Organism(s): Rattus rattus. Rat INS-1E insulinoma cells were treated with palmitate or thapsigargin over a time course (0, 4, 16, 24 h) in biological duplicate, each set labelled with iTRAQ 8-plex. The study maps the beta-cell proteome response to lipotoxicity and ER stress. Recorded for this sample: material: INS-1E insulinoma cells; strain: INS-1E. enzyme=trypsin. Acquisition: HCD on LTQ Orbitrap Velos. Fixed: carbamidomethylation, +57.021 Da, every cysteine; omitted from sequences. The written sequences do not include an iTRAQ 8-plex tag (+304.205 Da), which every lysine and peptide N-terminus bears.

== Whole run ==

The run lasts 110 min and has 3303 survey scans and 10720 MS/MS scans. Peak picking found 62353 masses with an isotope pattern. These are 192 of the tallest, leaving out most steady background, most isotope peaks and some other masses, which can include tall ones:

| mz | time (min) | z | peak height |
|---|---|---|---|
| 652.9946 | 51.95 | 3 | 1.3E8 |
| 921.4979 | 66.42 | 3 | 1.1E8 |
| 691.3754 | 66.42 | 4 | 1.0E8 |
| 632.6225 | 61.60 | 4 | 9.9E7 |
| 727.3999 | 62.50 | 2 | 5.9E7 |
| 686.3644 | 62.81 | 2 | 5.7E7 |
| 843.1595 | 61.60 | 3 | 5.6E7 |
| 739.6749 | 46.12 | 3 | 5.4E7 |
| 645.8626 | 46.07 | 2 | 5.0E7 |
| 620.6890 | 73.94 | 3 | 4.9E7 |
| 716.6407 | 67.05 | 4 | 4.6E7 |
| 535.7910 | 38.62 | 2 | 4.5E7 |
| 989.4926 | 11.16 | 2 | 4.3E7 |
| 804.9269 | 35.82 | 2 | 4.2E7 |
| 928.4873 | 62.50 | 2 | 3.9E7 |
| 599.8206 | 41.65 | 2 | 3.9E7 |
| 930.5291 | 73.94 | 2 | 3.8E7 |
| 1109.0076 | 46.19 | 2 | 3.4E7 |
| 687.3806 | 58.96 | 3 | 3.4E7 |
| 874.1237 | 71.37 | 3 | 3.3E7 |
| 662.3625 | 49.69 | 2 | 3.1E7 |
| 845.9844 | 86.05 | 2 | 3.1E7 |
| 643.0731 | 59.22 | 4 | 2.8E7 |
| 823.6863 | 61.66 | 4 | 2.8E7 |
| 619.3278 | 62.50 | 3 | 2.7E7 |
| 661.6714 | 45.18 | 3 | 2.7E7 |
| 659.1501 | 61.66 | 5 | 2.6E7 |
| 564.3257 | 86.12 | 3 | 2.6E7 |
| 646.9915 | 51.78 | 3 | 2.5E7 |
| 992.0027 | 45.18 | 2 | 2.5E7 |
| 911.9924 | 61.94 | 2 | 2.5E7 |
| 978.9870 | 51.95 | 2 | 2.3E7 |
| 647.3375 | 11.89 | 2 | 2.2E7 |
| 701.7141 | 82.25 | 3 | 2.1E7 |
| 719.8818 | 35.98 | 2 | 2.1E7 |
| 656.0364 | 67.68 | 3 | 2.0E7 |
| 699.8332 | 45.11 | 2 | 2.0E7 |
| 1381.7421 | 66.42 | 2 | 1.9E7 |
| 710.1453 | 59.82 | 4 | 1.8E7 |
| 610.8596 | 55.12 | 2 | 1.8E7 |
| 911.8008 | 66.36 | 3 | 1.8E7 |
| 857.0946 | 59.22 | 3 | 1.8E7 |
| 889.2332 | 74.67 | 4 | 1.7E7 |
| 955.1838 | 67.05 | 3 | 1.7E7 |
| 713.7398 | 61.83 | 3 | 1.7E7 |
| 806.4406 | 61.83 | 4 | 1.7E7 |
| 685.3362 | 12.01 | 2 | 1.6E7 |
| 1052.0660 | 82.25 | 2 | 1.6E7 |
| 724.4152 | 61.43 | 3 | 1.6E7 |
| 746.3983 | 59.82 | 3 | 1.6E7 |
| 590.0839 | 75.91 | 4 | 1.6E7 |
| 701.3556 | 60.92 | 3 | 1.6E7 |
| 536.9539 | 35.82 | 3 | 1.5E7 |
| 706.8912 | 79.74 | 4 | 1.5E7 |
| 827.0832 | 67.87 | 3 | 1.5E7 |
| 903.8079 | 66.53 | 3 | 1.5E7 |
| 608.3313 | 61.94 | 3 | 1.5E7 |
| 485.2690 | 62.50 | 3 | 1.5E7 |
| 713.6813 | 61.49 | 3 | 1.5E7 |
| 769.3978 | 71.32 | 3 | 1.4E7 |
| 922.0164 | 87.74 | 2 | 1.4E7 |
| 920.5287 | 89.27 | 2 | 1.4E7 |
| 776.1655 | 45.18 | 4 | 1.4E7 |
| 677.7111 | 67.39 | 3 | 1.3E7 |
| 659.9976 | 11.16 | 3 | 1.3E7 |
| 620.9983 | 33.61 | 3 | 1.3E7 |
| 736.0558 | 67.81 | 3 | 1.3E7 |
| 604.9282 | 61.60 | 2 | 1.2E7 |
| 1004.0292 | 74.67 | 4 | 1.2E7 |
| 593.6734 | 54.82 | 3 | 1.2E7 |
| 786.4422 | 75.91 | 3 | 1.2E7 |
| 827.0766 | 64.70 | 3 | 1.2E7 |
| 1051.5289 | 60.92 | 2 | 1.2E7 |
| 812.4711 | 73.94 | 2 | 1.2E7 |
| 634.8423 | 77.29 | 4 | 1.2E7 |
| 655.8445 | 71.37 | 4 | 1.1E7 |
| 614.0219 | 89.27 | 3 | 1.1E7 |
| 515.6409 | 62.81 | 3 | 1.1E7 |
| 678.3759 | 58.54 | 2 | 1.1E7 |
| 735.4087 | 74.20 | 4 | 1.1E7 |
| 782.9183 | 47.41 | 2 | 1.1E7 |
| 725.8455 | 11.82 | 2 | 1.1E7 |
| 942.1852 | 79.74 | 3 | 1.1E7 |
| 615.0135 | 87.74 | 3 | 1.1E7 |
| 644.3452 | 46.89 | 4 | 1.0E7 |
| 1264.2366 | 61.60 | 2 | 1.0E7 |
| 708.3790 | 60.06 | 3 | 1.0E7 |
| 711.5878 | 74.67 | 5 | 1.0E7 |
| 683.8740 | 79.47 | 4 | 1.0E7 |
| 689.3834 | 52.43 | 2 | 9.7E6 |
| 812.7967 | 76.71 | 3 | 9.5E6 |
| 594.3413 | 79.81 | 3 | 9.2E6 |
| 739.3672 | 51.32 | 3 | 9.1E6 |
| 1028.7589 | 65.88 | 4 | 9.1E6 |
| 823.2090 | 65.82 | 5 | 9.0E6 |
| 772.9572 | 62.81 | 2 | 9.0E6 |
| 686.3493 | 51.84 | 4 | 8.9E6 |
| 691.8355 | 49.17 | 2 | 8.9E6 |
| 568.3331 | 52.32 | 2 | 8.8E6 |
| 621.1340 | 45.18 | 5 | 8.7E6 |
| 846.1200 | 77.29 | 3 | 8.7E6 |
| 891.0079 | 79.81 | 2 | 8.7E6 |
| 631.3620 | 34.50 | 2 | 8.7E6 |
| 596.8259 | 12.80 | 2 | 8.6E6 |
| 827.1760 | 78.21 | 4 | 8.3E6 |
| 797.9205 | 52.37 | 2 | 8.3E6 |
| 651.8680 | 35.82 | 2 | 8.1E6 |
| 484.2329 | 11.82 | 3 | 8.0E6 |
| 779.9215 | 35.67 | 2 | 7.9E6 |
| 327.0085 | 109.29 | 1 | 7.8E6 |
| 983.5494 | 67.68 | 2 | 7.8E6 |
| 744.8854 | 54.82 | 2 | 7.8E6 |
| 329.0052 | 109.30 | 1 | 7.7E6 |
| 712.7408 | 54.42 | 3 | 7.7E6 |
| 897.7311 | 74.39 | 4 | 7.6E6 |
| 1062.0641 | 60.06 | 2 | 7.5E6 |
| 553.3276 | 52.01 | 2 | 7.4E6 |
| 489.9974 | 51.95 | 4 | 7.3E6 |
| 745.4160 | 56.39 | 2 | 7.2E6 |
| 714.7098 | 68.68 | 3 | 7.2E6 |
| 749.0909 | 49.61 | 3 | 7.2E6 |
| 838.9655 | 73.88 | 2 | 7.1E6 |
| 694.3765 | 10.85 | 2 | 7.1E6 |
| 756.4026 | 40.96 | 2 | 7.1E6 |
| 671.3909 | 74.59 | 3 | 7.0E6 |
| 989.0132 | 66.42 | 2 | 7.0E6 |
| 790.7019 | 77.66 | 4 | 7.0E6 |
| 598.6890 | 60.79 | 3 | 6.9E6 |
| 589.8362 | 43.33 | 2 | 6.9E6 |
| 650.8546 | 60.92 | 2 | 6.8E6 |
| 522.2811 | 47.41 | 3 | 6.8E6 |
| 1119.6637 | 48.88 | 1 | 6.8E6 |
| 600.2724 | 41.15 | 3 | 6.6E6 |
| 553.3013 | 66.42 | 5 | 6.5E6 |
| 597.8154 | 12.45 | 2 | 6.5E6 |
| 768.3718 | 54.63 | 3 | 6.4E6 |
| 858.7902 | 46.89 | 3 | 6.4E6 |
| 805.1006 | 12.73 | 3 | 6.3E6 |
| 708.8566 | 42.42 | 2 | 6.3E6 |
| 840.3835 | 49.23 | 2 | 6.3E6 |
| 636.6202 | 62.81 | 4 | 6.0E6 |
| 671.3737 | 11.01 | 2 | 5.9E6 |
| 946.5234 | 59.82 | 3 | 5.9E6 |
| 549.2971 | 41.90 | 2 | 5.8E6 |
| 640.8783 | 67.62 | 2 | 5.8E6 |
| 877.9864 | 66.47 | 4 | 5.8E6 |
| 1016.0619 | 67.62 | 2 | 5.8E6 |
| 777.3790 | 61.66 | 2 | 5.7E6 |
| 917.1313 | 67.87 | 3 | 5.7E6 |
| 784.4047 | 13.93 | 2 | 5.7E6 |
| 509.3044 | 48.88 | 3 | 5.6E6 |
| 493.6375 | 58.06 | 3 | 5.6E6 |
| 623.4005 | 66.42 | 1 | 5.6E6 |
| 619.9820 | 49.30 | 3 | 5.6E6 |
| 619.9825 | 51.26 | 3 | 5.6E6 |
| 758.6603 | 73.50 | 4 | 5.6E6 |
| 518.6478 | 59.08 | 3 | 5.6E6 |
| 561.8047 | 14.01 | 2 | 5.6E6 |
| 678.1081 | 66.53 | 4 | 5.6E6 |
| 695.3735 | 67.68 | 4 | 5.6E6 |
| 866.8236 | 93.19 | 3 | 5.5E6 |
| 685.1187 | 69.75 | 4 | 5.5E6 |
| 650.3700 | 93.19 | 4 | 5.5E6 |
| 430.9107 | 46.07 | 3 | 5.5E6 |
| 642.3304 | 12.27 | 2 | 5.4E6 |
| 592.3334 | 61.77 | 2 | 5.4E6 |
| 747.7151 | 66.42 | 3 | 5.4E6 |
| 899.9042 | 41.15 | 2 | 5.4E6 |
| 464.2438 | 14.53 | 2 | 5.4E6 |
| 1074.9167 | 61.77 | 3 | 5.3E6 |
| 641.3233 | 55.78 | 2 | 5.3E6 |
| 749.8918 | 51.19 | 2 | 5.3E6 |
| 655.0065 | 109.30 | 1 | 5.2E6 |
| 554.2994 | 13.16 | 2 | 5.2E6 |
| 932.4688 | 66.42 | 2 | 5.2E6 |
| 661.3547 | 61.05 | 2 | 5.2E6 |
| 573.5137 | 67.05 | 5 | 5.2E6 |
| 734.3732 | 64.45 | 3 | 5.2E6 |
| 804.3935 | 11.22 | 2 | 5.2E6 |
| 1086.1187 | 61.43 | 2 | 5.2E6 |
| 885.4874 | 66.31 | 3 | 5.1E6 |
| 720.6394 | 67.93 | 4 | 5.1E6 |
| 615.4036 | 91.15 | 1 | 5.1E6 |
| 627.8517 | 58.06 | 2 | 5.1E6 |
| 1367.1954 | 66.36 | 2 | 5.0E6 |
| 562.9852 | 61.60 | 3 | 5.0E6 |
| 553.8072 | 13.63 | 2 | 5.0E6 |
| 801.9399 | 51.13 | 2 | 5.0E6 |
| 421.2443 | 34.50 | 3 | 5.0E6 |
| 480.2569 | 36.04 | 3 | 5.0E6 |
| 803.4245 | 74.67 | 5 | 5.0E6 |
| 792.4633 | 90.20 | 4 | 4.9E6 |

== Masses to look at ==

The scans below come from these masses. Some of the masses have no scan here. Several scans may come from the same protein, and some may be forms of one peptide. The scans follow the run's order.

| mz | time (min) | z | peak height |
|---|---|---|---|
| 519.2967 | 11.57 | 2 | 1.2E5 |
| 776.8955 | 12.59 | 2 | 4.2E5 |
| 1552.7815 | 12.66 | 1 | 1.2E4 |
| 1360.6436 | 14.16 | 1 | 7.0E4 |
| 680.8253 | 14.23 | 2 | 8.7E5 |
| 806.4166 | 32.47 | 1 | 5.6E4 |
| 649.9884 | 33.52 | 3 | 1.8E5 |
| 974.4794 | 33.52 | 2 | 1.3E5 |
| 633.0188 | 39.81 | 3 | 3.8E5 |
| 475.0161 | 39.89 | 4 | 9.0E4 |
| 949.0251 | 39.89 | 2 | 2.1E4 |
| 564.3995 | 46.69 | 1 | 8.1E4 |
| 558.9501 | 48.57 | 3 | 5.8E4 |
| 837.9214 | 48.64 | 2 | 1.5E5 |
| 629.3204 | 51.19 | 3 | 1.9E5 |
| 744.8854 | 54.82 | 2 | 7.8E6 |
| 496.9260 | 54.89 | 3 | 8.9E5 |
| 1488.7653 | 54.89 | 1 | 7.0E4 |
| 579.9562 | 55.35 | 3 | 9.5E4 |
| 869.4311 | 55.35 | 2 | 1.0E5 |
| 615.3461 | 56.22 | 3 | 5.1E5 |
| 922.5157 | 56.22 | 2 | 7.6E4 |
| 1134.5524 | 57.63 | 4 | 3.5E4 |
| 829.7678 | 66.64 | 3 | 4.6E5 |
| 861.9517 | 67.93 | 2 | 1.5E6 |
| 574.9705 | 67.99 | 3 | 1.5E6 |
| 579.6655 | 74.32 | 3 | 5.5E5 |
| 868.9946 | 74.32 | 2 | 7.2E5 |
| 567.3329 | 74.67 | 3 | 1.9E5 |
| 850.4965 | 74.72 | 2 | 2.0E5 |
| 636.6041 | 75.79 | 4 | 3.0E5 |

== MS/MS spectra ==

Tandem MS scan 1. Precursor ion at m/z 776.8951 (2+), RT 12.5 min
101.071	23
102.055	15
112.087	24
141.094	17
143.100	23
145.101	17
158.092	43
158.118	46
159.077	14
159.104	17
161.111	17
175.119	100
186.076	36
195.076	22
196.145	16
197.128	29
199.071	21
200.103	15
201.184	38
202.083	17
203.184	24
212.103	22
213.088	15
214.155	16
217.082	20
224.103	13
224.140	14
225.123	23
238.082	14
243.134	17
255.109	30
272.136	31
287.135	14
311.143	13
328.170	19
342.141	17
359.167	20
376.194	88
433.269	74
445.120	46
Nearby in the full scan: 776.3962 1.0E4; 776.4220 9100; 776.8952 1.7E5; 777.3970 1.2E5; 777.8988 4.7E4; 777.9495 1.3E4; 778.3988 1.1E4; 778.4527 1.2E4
Call: QLESAQTDSNR
Confidence: very likely, 90%
Protein: Kinesin heavy chain isoform 5C (Kif5c, P56536, Rattus norvegicus)
Ion assignments:
175.119 → y1
376.194 → y3
433.269 → b1
158.092 → y1-NH3
272.136 → y2-NH3
112.087 → imm R-NH3
101.071 → imm Q
359.167 → y3-NH3
102.055 → imm E
287.135 → SAQ internal

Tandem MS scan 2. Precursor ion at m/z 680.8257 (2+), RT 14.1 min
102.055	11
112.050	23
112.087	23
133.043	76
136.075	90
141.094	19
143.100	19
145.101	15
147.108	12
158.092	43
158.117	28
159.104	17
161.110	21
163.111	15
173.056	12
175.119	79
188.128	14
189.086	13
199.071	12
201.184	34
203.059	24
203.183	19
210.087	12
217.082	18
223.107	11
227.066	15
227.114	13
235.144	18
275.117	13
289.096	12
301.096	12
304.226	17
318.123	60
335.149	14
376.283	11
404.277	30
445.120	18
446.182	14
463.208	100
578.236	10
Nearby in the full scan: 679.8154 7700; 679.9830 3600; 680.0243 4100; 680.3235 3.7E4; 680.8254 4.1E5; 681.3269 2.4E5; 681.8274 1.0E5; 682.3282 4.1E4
Call: VYSEDGACR
Confidence: near certain, 99%
Protein: Growth factor receptor-bound protein 7 (Grb7, Q9QZC5, Rattus norvegicus)
Ion assignments:
463.208 → y4
136.075 → imm Y
175.119 → y1
133.043 → imm C(cam)
318.123 → y2-NH3
158.092 → y1-NH3
404.277 → b1
112.087 → imm R-NH3
217.082 → SE internal
335.149 → y2
446.182 → y4-NH3
189.086 → SE-CO internal
173.056 → DG internal
289.096 → GAC internal
199.071 → SE-H2O internal
376.283 → a1
102.055 → imm E
578.236 → y5

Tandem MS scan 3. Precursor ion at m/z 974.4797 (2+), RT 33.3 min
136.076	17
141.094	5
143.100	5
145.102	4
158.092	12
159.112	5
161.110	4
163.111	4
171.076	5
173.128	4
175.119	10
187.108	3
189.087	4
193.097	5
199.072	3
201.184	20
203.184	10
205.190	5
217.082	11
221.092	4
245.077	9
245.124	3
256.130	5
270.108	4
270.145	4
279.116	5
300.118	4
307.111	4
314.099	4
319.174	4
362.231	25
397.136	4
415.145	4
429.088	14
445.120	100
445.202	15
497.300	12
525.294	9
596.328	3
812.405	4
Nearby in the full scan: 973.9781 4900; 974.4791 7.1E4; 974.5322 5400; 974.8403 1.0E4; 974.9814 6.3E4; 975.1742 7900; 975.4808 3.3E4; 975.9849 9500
Call: GYATDESTVSSVQGSR
Confidence: very likely, 90%
Protein: RNA-binding protein FXR1 (Fxr1, Q5XI81, Rattus norvegicus)
Ion assignments:
362.231 → b1
136.076 → imm Y
497.300 → a2
158.092 → y1-NH3
175.119 → y1
525.294 → b2
812.405 → b5
319.174 → y3
245.124 → y2-NH3
596.328 → b3

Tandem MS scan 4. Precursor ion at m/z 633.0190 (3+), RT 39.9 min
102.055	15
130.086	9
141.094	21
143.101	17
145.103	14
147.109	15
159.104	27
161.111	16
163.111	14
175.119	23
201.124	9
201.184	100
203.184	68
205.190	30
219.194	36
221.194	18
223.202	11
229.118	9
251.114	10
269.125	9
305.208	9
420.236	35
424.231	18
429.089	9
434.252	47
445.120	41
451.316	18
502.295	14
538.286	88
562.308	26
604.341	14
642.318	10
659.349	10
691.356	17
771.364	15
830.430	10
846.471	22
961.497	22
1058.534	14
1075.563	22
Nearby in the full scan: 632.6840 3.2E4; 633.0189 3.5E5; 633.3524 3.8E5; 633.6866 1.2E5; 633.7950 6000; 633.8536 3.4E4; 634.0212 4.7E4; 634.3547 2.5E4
Call: EQERLDIEEK
Confidence: near certain, 99%
Protein: Kinesin-like protein (Kif3a, A0A8I6AP89, Rattus norvegicus)
Ion assignments:
538.286 → b6++
434.252 → b1
562.308 → b2
1075.563 → b6
451.316 → y1
424.231 → b4++
691.356 → b3
102.055 → imm E
1058.534 → b6-NH3
659.349 → b8++
830.430 → b4-NH3
305.208 → whole tag

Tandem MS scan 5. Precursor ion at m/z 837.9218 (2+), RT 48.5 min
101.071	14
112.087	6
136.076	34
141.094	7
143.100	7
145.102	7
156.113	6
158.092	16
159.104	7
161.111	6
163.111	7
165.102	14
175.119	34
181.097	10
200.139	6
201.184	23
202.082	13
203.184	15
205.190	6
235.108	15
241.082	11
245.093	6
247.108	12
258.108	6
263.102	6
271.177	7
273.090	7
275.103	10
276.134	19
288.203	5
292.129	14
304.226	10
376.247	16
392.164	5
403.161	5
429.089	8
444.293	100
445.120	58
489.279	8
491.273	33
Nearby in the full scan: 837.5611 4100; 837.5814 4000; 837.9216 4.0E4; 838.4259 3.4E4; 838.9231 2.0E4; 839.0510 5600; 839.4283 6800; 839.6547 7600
Call: ADFQYQESNLR
Confidence: near certain, 99%
Protein: Protein FAM76B (Fam76b, A0A8I6AI20, Rattus norvegicus)
Ion assignments:
136.076 → imm Y
175.119 → y1
491.273 → b2
376.247 → b1
158.092 → y1-NH3
101.071 → imm Q
489.279 → y4
271.177 → y2-NH3
112.087 → imm R-NH3
288.203 → y2

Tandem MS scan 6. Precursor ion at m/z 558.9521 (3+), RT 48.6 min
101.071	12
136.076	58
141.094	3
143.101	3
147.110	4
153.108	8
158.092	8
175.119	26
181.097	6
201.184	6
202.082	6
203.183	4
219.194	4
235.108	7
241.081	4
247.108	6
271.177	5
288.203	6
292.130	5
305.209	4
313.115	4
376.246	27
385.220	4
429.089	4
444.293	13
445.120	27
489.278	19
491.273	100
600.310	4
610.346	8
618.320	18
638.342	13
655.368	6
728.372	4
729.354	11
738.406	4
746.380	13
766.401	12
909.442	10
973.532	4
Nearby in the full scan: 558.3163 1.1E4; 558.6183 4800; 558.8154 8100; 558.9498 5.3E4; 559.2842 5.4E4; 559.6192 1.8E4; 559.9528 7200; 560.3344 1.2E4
The same neutral mass as scan 5, at another charge and at about the same time. Recurring here: scan 5's b1, b2, y1, y2 and y4.
Call: ADFQYQESNLR
Confidence: near certain, 99%
Protein: Protein FAM76B (Fam76b, A0A8I6AI20, Rattus norvegicus)
Ion assignments:
491.273 → b2
136.076 → imm Y
376.246 → b1
175.119 → y1
489.278 → y4
618.320 → y5
638.342 → b3
746.380 → y6
101.071 → imm Q
766.401 → b4
729.354 → y6-NH3
909.442 → y7
158.092 → y1-NH3
610.346 → a3
202.082 → SN internal
288.203 → y2
271.177 → y2-NH3
292.130 → QY internal
600.310 → y5-H2O
305.209 → whole tag
385.220 → y3-NH3
728.372 → y6-H2O
738.406 → a4

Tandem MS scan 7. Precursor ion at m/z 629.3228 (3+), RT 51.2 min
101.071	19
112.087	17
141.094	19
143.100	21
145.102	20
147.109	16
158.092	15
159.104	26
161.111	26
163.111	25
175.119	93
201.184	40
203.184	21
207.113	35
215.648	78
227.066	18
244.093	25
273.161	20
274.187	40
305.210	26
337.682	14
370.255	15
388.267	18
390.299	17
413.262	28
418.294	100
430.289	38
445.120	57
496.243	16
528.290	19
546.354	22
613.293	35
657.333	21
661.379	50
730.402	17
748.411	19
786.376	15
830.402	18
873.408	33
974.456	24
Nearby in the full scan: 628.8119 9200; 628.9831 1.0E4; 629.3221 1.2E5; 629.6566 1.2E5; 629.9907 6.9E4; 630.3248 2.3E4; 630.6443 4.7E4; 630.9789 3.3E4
Call: IQDSFTSEEDRVR
Confidence: near certain, 99%
Protein: Partitioning defective 3 homolog (Pard3, Q9Z340, Rattus norvegicus)
Ion assignments:
418.294 → b1
175.119 → y1
215.648 → y3++
661.379 → b3
274.187 → y2
430.289 → y3
613.293 → y10++
873.408 → y7-NH3
413.262 → y3-NH3
305.210 → whole tag
244.093 → QD internal
974.456 → y8-NH3
546.354 → b2
657.333 → y5-NH3
273.161 → y4++
101.071 → imm Q
528.290 → y4-NH3
748.411 → b4
730.402 → b4-H2O
390.299 → a1
112.087 → imm R-NH3
496.243 → y8++
786.376 → y6-NH3
158.092 → y1-NH3
337.682 → y5++

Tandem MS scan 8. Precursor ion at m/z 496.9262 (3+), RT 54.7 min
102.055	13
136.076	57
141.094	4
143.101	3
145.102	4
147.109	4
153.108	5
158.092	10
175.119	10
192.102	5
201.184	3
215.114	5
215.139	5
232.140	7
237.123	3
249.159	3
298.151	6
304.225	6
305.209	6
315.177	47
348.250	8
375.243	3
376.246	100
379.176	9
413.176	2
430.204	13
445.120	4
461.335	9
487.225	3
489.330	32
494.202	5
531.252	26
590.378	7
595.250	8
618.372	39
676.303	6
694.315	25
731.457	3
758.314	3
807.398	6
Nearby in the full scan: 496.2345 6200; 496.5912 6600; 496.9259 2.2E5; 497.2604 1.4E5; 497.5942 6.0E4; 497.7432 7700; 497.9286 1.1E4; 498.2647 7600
Call: AIEIYTDM(ox)GR
Confidence: near certain, 99%
Protein: Alpha-soluble NSF attachment protein (Napa, P54921, Rattus norvegicus)
Ion assignments:
376.246 → b1
136.076 → imm Y
315.177 → y3-CH4SO
618.372 → b3
489.330 → b2
531.252 → y5-CH4SO
694.315 → y6-CH4SO
430.204 → y4-CH4SO
102.055 → imm E
175.119 → y1
158.092 → y1-NH3
461.335 → a2
379.176 → y3
595.250 → y5
348.250 → a1
590.378 → a3
232.140 → y2
305.209 → whole tag
807.398 → y7-CH4SO
494.202 → y4
215.114 → y2-NH3
758.314 → y6
731.457 → b4

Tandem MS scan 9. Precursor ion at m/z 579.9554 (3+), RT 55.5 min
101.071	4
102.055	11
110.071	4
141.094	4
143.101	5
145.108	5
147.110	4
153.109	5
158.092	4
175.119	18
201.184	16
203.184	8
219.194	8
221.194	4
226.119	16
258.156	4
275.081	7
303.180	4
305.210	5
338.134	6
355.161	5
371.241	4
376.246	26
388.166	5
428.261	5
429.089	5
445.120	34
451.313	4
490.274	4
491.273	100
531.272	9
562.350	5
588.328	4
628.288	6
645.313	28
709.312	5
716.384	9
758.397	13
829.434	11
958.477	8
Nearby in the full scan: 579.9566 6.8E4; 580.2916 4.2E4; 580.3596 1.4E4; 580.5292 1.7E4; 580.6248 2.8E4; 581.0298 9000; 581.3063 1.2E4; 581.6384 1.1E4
Call: ADPQEAINCLM(ox)R
Confidence: near certain, 99%
Protein: Alpha-soluble NSF attachment protein (Napa, P54921, Rattus norvegicus)
Ion assignments:
491.273 → b2
645.313 → y5-CH4SO
376.246 → b1
175.119 → y1
758.397 → y6-CH4SO
829.434 → y7-CH4SO
102.055 → imm E
531.272 → y4-CH4SO
716.384 → b4
958.477 → y8-CH4SO
388.166 → INC internal
709.312 → y5
355.161 → y5++
305.210 → whole tag
371.241 → y3-CH4SO
158.092 → y1-NH3
258.156 → y2-CH4SO
101.071 → imm Q
588.328 → b3

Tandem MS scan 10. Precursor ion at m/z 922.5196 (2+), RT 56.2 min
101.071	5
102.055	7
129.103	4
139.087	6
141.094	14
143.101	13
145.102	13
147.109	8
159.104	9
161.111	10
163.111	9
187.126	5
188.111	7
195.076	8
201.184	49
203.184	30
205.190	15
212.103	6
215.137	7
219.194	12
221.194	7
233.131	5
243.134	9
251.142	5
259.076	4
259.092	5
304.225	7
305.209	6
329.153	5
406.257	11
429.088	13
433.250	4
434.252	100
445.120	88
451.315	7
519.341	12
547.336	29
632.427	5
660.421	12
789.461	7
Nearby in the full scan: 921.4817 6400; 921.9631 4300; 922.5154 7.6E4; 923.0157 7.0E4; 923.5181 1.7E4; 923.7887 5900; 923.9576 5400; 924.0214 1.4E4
Call: ELLEEM(ox)QSLK
Confidence: near certain, 99%
Protein: Serine/threonine-protein kinase MRCK beta (Cdc42bpb, Q7TT49, Rattus norvegicus)
Ion assignments:
434.252 → b1
547.336 → b2
660.421 → b3
519.341 → a2
406.257 → a1
102.055 → imm E
789.461 → b4
451.315 → y1
305.209 → whole tag
632.427 → a3
101.071 → imm Q

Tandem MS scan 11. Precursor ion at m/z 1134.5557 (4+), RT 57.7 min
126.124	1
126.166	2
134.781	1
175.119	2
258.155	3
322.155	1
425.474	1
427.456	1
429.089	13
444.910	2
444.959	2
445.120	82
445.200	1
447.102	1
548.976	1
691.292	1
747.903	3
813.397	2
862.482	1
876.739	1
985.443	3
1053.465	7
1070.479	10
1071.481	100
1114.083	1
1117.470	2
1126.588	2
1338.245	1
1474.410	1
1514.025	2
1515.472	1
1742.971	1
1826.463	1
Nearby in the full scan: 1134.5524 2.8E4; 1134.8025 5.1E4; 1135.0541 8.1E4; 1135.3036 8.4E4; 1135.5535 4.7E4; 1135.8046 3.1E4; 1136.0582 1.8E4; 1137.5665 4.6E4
Call: no reliable match

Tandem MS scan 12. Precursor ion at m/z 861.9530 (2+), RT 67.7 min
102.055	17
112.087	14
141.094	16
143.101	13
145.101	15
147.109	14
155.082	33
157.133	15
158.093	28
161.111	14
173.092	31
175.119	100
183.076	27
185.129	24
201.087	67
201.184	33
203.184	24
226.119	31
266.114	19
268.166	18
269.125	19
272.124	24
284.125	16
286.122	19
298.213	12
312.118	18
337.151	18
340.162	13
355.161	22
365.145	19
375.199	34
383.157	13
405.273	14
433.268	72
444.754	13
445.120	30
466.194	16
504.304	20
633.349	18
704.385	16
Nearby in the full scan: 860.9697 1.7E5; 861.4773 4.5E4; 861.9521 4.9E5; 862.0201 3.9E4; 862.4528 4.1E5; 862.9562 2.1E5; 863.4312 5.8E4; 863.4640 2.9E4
Call: QAEAM(ox)ALLAEAER
Confidence: near certain, 99%
Protein: Alpha-soluble NSF attachment protein (Napa, P54921, Rattus norvegicus)
Ion assignments:
175.119 → y1
433.268 → b1
375.199 → y3
158.093 → y1-NH3
272.124 → AEA internal
504.304 → b2
633.349 → b3
102.055 → imm E
704.385 → b4
112.087 → imm R-NH3
405.273 → a1
298.213 → ALL internal

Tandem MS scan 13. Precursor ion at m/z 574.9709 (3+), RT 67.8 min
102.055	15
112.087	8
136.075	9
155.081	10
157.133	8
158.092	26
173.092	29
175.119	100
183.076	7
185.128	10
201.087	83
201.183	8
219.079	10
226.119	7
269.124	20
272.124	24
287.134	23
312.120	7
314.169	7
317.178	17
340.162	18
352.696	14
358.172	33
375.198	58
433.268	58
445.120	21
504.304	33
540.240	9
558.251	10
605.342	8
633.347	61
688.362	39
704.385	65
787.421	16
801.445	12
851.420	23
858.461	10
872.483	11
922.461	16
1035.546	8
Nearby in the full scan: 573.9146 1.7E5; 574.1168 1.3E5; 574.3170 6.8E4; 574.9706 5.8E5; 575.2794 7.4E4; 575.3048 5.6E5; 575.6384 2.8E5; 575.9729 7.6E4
Same neutral mass as scan 12, in a different charge state and at about the same time. Recurring here: scan 12's b1, b2, b3, b4, y1 and y3.
Call: QAEAM(ox)ALLAEAER
Confidence: near certain, 99%
Protein: Alpha-soluble NSF attachment protein (Napa, P54921, Rattus norvegicus)
Ion assignments:
175.119 → y1
201.087 → AE internal
704.385 → b4
633.347 → b3
433.268 → b1
375.198 → y3
688.362 → y6
504.304 → b2
358.172 → y3-NH3
173.092 → AE-CO internal
158.092 → y1-NH3
272.124 → AEA internal
287.134 → y2-NH3
851.420 → b5
787.421 → b5-CH4SO
922.461 → b6
102.055 → imm E
801.445 → y7
872.483 → y8
185.128 → AL internal
858.461 → b6-CH4SO
558.251 → y5-NH3
219.079 → AM(ox) internal
112.087 → imm R-NH3
1035.546 → b7
157.133 → AL-CO internal
314.169 → LAE internal
183.076 → AE-H2O internal

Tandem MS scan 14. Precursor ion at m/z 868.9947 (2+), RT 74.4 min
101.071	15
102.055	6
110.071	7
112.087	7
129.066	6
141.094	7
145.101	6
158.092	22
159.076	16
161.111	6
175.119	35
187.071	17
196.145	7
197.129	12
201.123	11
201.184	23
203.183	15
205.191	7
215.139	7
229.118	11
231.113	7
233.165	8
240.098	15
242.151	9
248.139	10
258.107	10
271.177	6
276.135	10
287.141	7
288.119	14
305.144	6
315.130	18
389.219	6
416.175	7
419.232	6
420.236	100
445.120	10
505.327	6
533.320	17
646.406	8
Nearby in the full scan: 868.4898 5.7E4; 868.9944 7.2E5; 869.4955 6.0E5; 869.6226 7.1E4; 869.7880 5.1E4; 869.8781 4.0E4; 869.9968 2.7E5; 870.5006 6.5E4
Call: DLLTGEQFIQLR
Confidence: very likely, 90%
Protein: Pre-mRNA-processing factor 39 (Prpf39, D4A5S9, Rattus norvegicus)
Ion assignments:
420.236 → b1
175.119 → y1
158.092 → y1-NH3
315.130 → GEQ internal
533.320 → b2
101.071 → imm Q
288.119 → TGE internal
646.406 → b3
416.175 → TGEQ internal
112.087 → imm R-NH3
102.055 → imm E
505.327 → a2
389.219 → QFI internal
271.177 → y2-NH3

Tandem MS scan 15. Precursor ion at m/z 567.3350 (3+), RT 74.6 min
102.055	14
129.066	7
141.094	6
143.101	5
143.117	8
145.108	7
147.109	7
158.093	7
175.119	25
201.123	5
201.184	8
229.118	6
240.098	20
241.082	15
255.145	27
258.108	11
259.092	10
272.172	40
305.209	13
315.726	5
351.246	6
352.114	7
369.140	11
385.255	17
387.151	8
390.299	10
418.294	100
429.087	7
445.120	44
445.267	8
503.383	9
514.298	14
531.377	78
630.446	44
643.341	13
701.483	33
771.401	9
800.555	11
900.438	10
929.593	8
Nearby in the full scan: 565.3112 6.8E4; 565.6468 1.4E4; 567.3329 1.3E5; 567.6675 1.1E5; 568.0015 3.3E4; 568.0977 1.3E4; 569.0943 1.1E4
Call: LIVAVEQEEIPR
Confidence: near certain, 99%
Protein: L-2-hydroxyglutarate dehydrogenase, mitochondrial (L2hgdh, D3ZVS2, Rattus norvegicus)
Ion assignments:
418.294 → b1
531.377 → b2
630.446 → b3
272.172 → y2
701.483 → b4
255.145 → y2-NH3
175.119 → y1
240.098 → EQ-H2O internal
385.255 → y3
241.082 → EE-H2O internal
514.298 → y4
102.055 → imm E
643.341 → y5
305.209 → whole tag
369.140 → EQE-H2O internal
258.108 → EQ internal
800.555 → b5
900.438 → y7
390.299 → a1
259.092 → EE internal
503.383 → a2
771.401 → y6
387.151 → EQE internal
929.593 → b6
158.093 → y1-NH3
229.118 → VE internal
201.123 → VE-CO internal

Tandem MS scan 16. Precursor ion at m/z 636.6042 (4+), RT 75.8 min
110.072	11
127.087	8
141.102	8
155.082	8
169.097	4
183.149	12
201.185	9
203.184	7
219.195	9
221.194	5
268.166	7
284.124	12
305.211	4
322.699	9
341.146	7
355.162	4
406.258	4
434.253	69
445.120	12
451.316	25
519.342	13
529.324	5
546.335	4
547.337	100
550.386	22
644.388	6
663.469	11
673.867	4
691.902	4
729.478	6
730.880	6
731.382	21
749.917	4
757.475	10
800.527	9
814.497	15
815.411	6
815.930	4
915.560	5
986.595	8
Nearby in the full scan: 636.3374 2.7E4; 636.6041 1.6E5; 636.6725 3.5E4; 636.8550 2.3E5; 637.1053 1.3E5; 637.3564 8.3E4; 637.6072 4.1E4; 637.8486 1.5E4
Call: ELPLGPADAM(ox)ELADHLVK
Confidence: near certain, 99%
Protein: Integrator complex subunit 1 (Ints1, F1M8D7, Rattus norvegicus)
Ion assignments:
547.337 → b2
434.253 → b1
451.316 → y1
550.386 → y2
814.497 → b5
519.342 → a2
284.124 → PAD internal
663.469 → y3
110.072 → imm H
757.475 → b4
800.527 → y4
127.087 → GP-CO internal
155.082 → GP internal
141.102 → PA-CO internal
986.595 → y6
268.166 → PLG internal
341.146 → GPAD internal
729.478 → a4
644.388 → b3
915.560 → y5
529.324 → b2-H2O
169.097 → PA internal
355.162 → PADA internal
406.258 → a1
305.211 → whole tag

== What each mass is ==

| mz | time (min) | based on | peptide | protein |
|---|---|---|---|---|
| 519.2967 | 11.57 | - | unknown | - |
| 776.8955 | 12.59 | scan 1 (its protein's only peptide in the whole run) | QLESAQTDSNR | Kif5c (rests on one peptide) |
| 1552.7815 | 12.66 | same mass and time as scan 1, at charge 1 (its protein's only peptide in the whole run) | QLESAQTDSNR | Kif5c (rests on one peptide) |
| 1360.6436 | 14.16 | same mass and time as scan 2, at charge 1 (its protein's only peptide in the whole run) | VYSEDGACR | Grb7 (rests on one peptide) |
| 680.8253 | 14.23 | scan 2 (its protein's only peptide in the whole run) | VYSEDGACR | Grb7 (rests on one peptide) |
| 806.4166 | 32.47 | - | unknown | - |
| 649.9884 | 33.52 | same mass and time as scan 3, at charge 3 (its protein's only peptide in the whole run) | GYATDESTVSSVQGSR | Fxr1 (rests on one peptide) |
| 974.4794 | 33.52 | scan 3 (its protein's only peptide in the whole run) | GYATDESTVSSVQGSR | Fxr1 (rests on one peptide) |
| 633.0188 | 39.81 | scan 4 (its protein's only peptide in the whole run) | EQERLDIEEK | Kif3a (rests on one peptide) |
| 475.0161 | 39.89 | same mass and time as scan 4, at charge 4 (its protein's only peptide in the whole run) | EQERLDIEEK | Kif3a (rests on one peptide) |
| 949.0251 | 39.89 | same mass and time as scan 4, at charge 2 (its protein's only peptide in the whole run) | EQERLDIEEK | Kif3a (rests on one peptide) |
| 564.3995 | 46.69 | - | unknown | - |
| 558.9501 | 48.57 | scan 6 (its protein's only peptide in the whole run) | ADFQYQESNLR | Fam76b (rests on one peptide) |
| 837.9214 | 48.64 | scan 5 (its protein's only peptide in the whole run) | ADFQYQESNLR | Fam76b (rests on one peptide) |
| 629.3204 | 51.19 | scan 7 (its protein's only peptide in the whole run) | IQDSFTSEEDRVR | Pard3 (rests on one peptide) |
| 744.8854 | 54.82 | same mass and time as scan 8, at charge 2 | AIEIYTDM(ox)GR | Napa |
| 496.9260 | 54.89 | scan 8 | AIEIYTDM(ox)GR | Napa |
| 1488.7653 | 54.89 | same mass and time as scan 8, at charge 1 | AIEIYTDM(ox)GR | Napa |
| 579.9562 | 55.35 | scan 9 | ADPQEAINCLM(ox)R | Napa |
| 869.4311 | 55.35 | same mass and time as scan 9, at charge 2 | ADPQEAINCLM(ox)R | Napa |
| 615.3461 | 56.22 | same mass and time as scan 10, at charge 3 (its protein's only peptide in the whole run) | ELLEEM(ox)QSLK | Cdc42bpb (rests on one peptide) |
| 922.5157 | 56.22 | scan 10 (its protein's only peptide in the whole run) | ELLEEM(ox)QSLK | Cdc42bpb (rests on one peptide) |
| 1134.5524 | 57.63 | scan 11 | unknown | - |
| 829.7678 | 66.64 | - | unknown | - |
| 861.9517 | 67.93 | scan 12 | QAEAM(ox)ALLAEAER | Napa |
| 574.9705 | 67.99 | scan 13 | QAEAM(ox)ALLAEAER | Napa |
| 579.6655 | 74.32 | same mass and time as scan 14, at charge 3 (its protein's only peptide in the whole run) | DLLTGEQFIQLR | Prpf39 (rests on one peptide) |
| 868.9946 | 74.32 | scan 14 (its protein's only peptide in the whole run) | DLLTGEQFIQLR | Prpf39 (rests on one peptide) |
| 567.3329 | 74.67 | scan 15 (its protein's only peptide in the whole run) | LIVAVEQEEIPR | L2hgdh (rests on one peptide) |
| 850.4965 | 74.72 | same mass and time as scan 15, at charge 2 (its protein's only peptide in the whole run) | LIVAVEQEEIPR | L2hgdh (rests on one peptide) |
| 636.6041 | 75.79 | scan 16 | ELPLGPADAM(ox)ELADHLVK | Ints1 |

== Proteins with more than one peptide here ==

- Scans 8, 9, 12 and 13: 3 peptides of Alpha-soluble NSF attachment protein (Napa, P54921, Rattus norvegicus). These scans cover residues 7-19 and 95-116 of its 295 residues.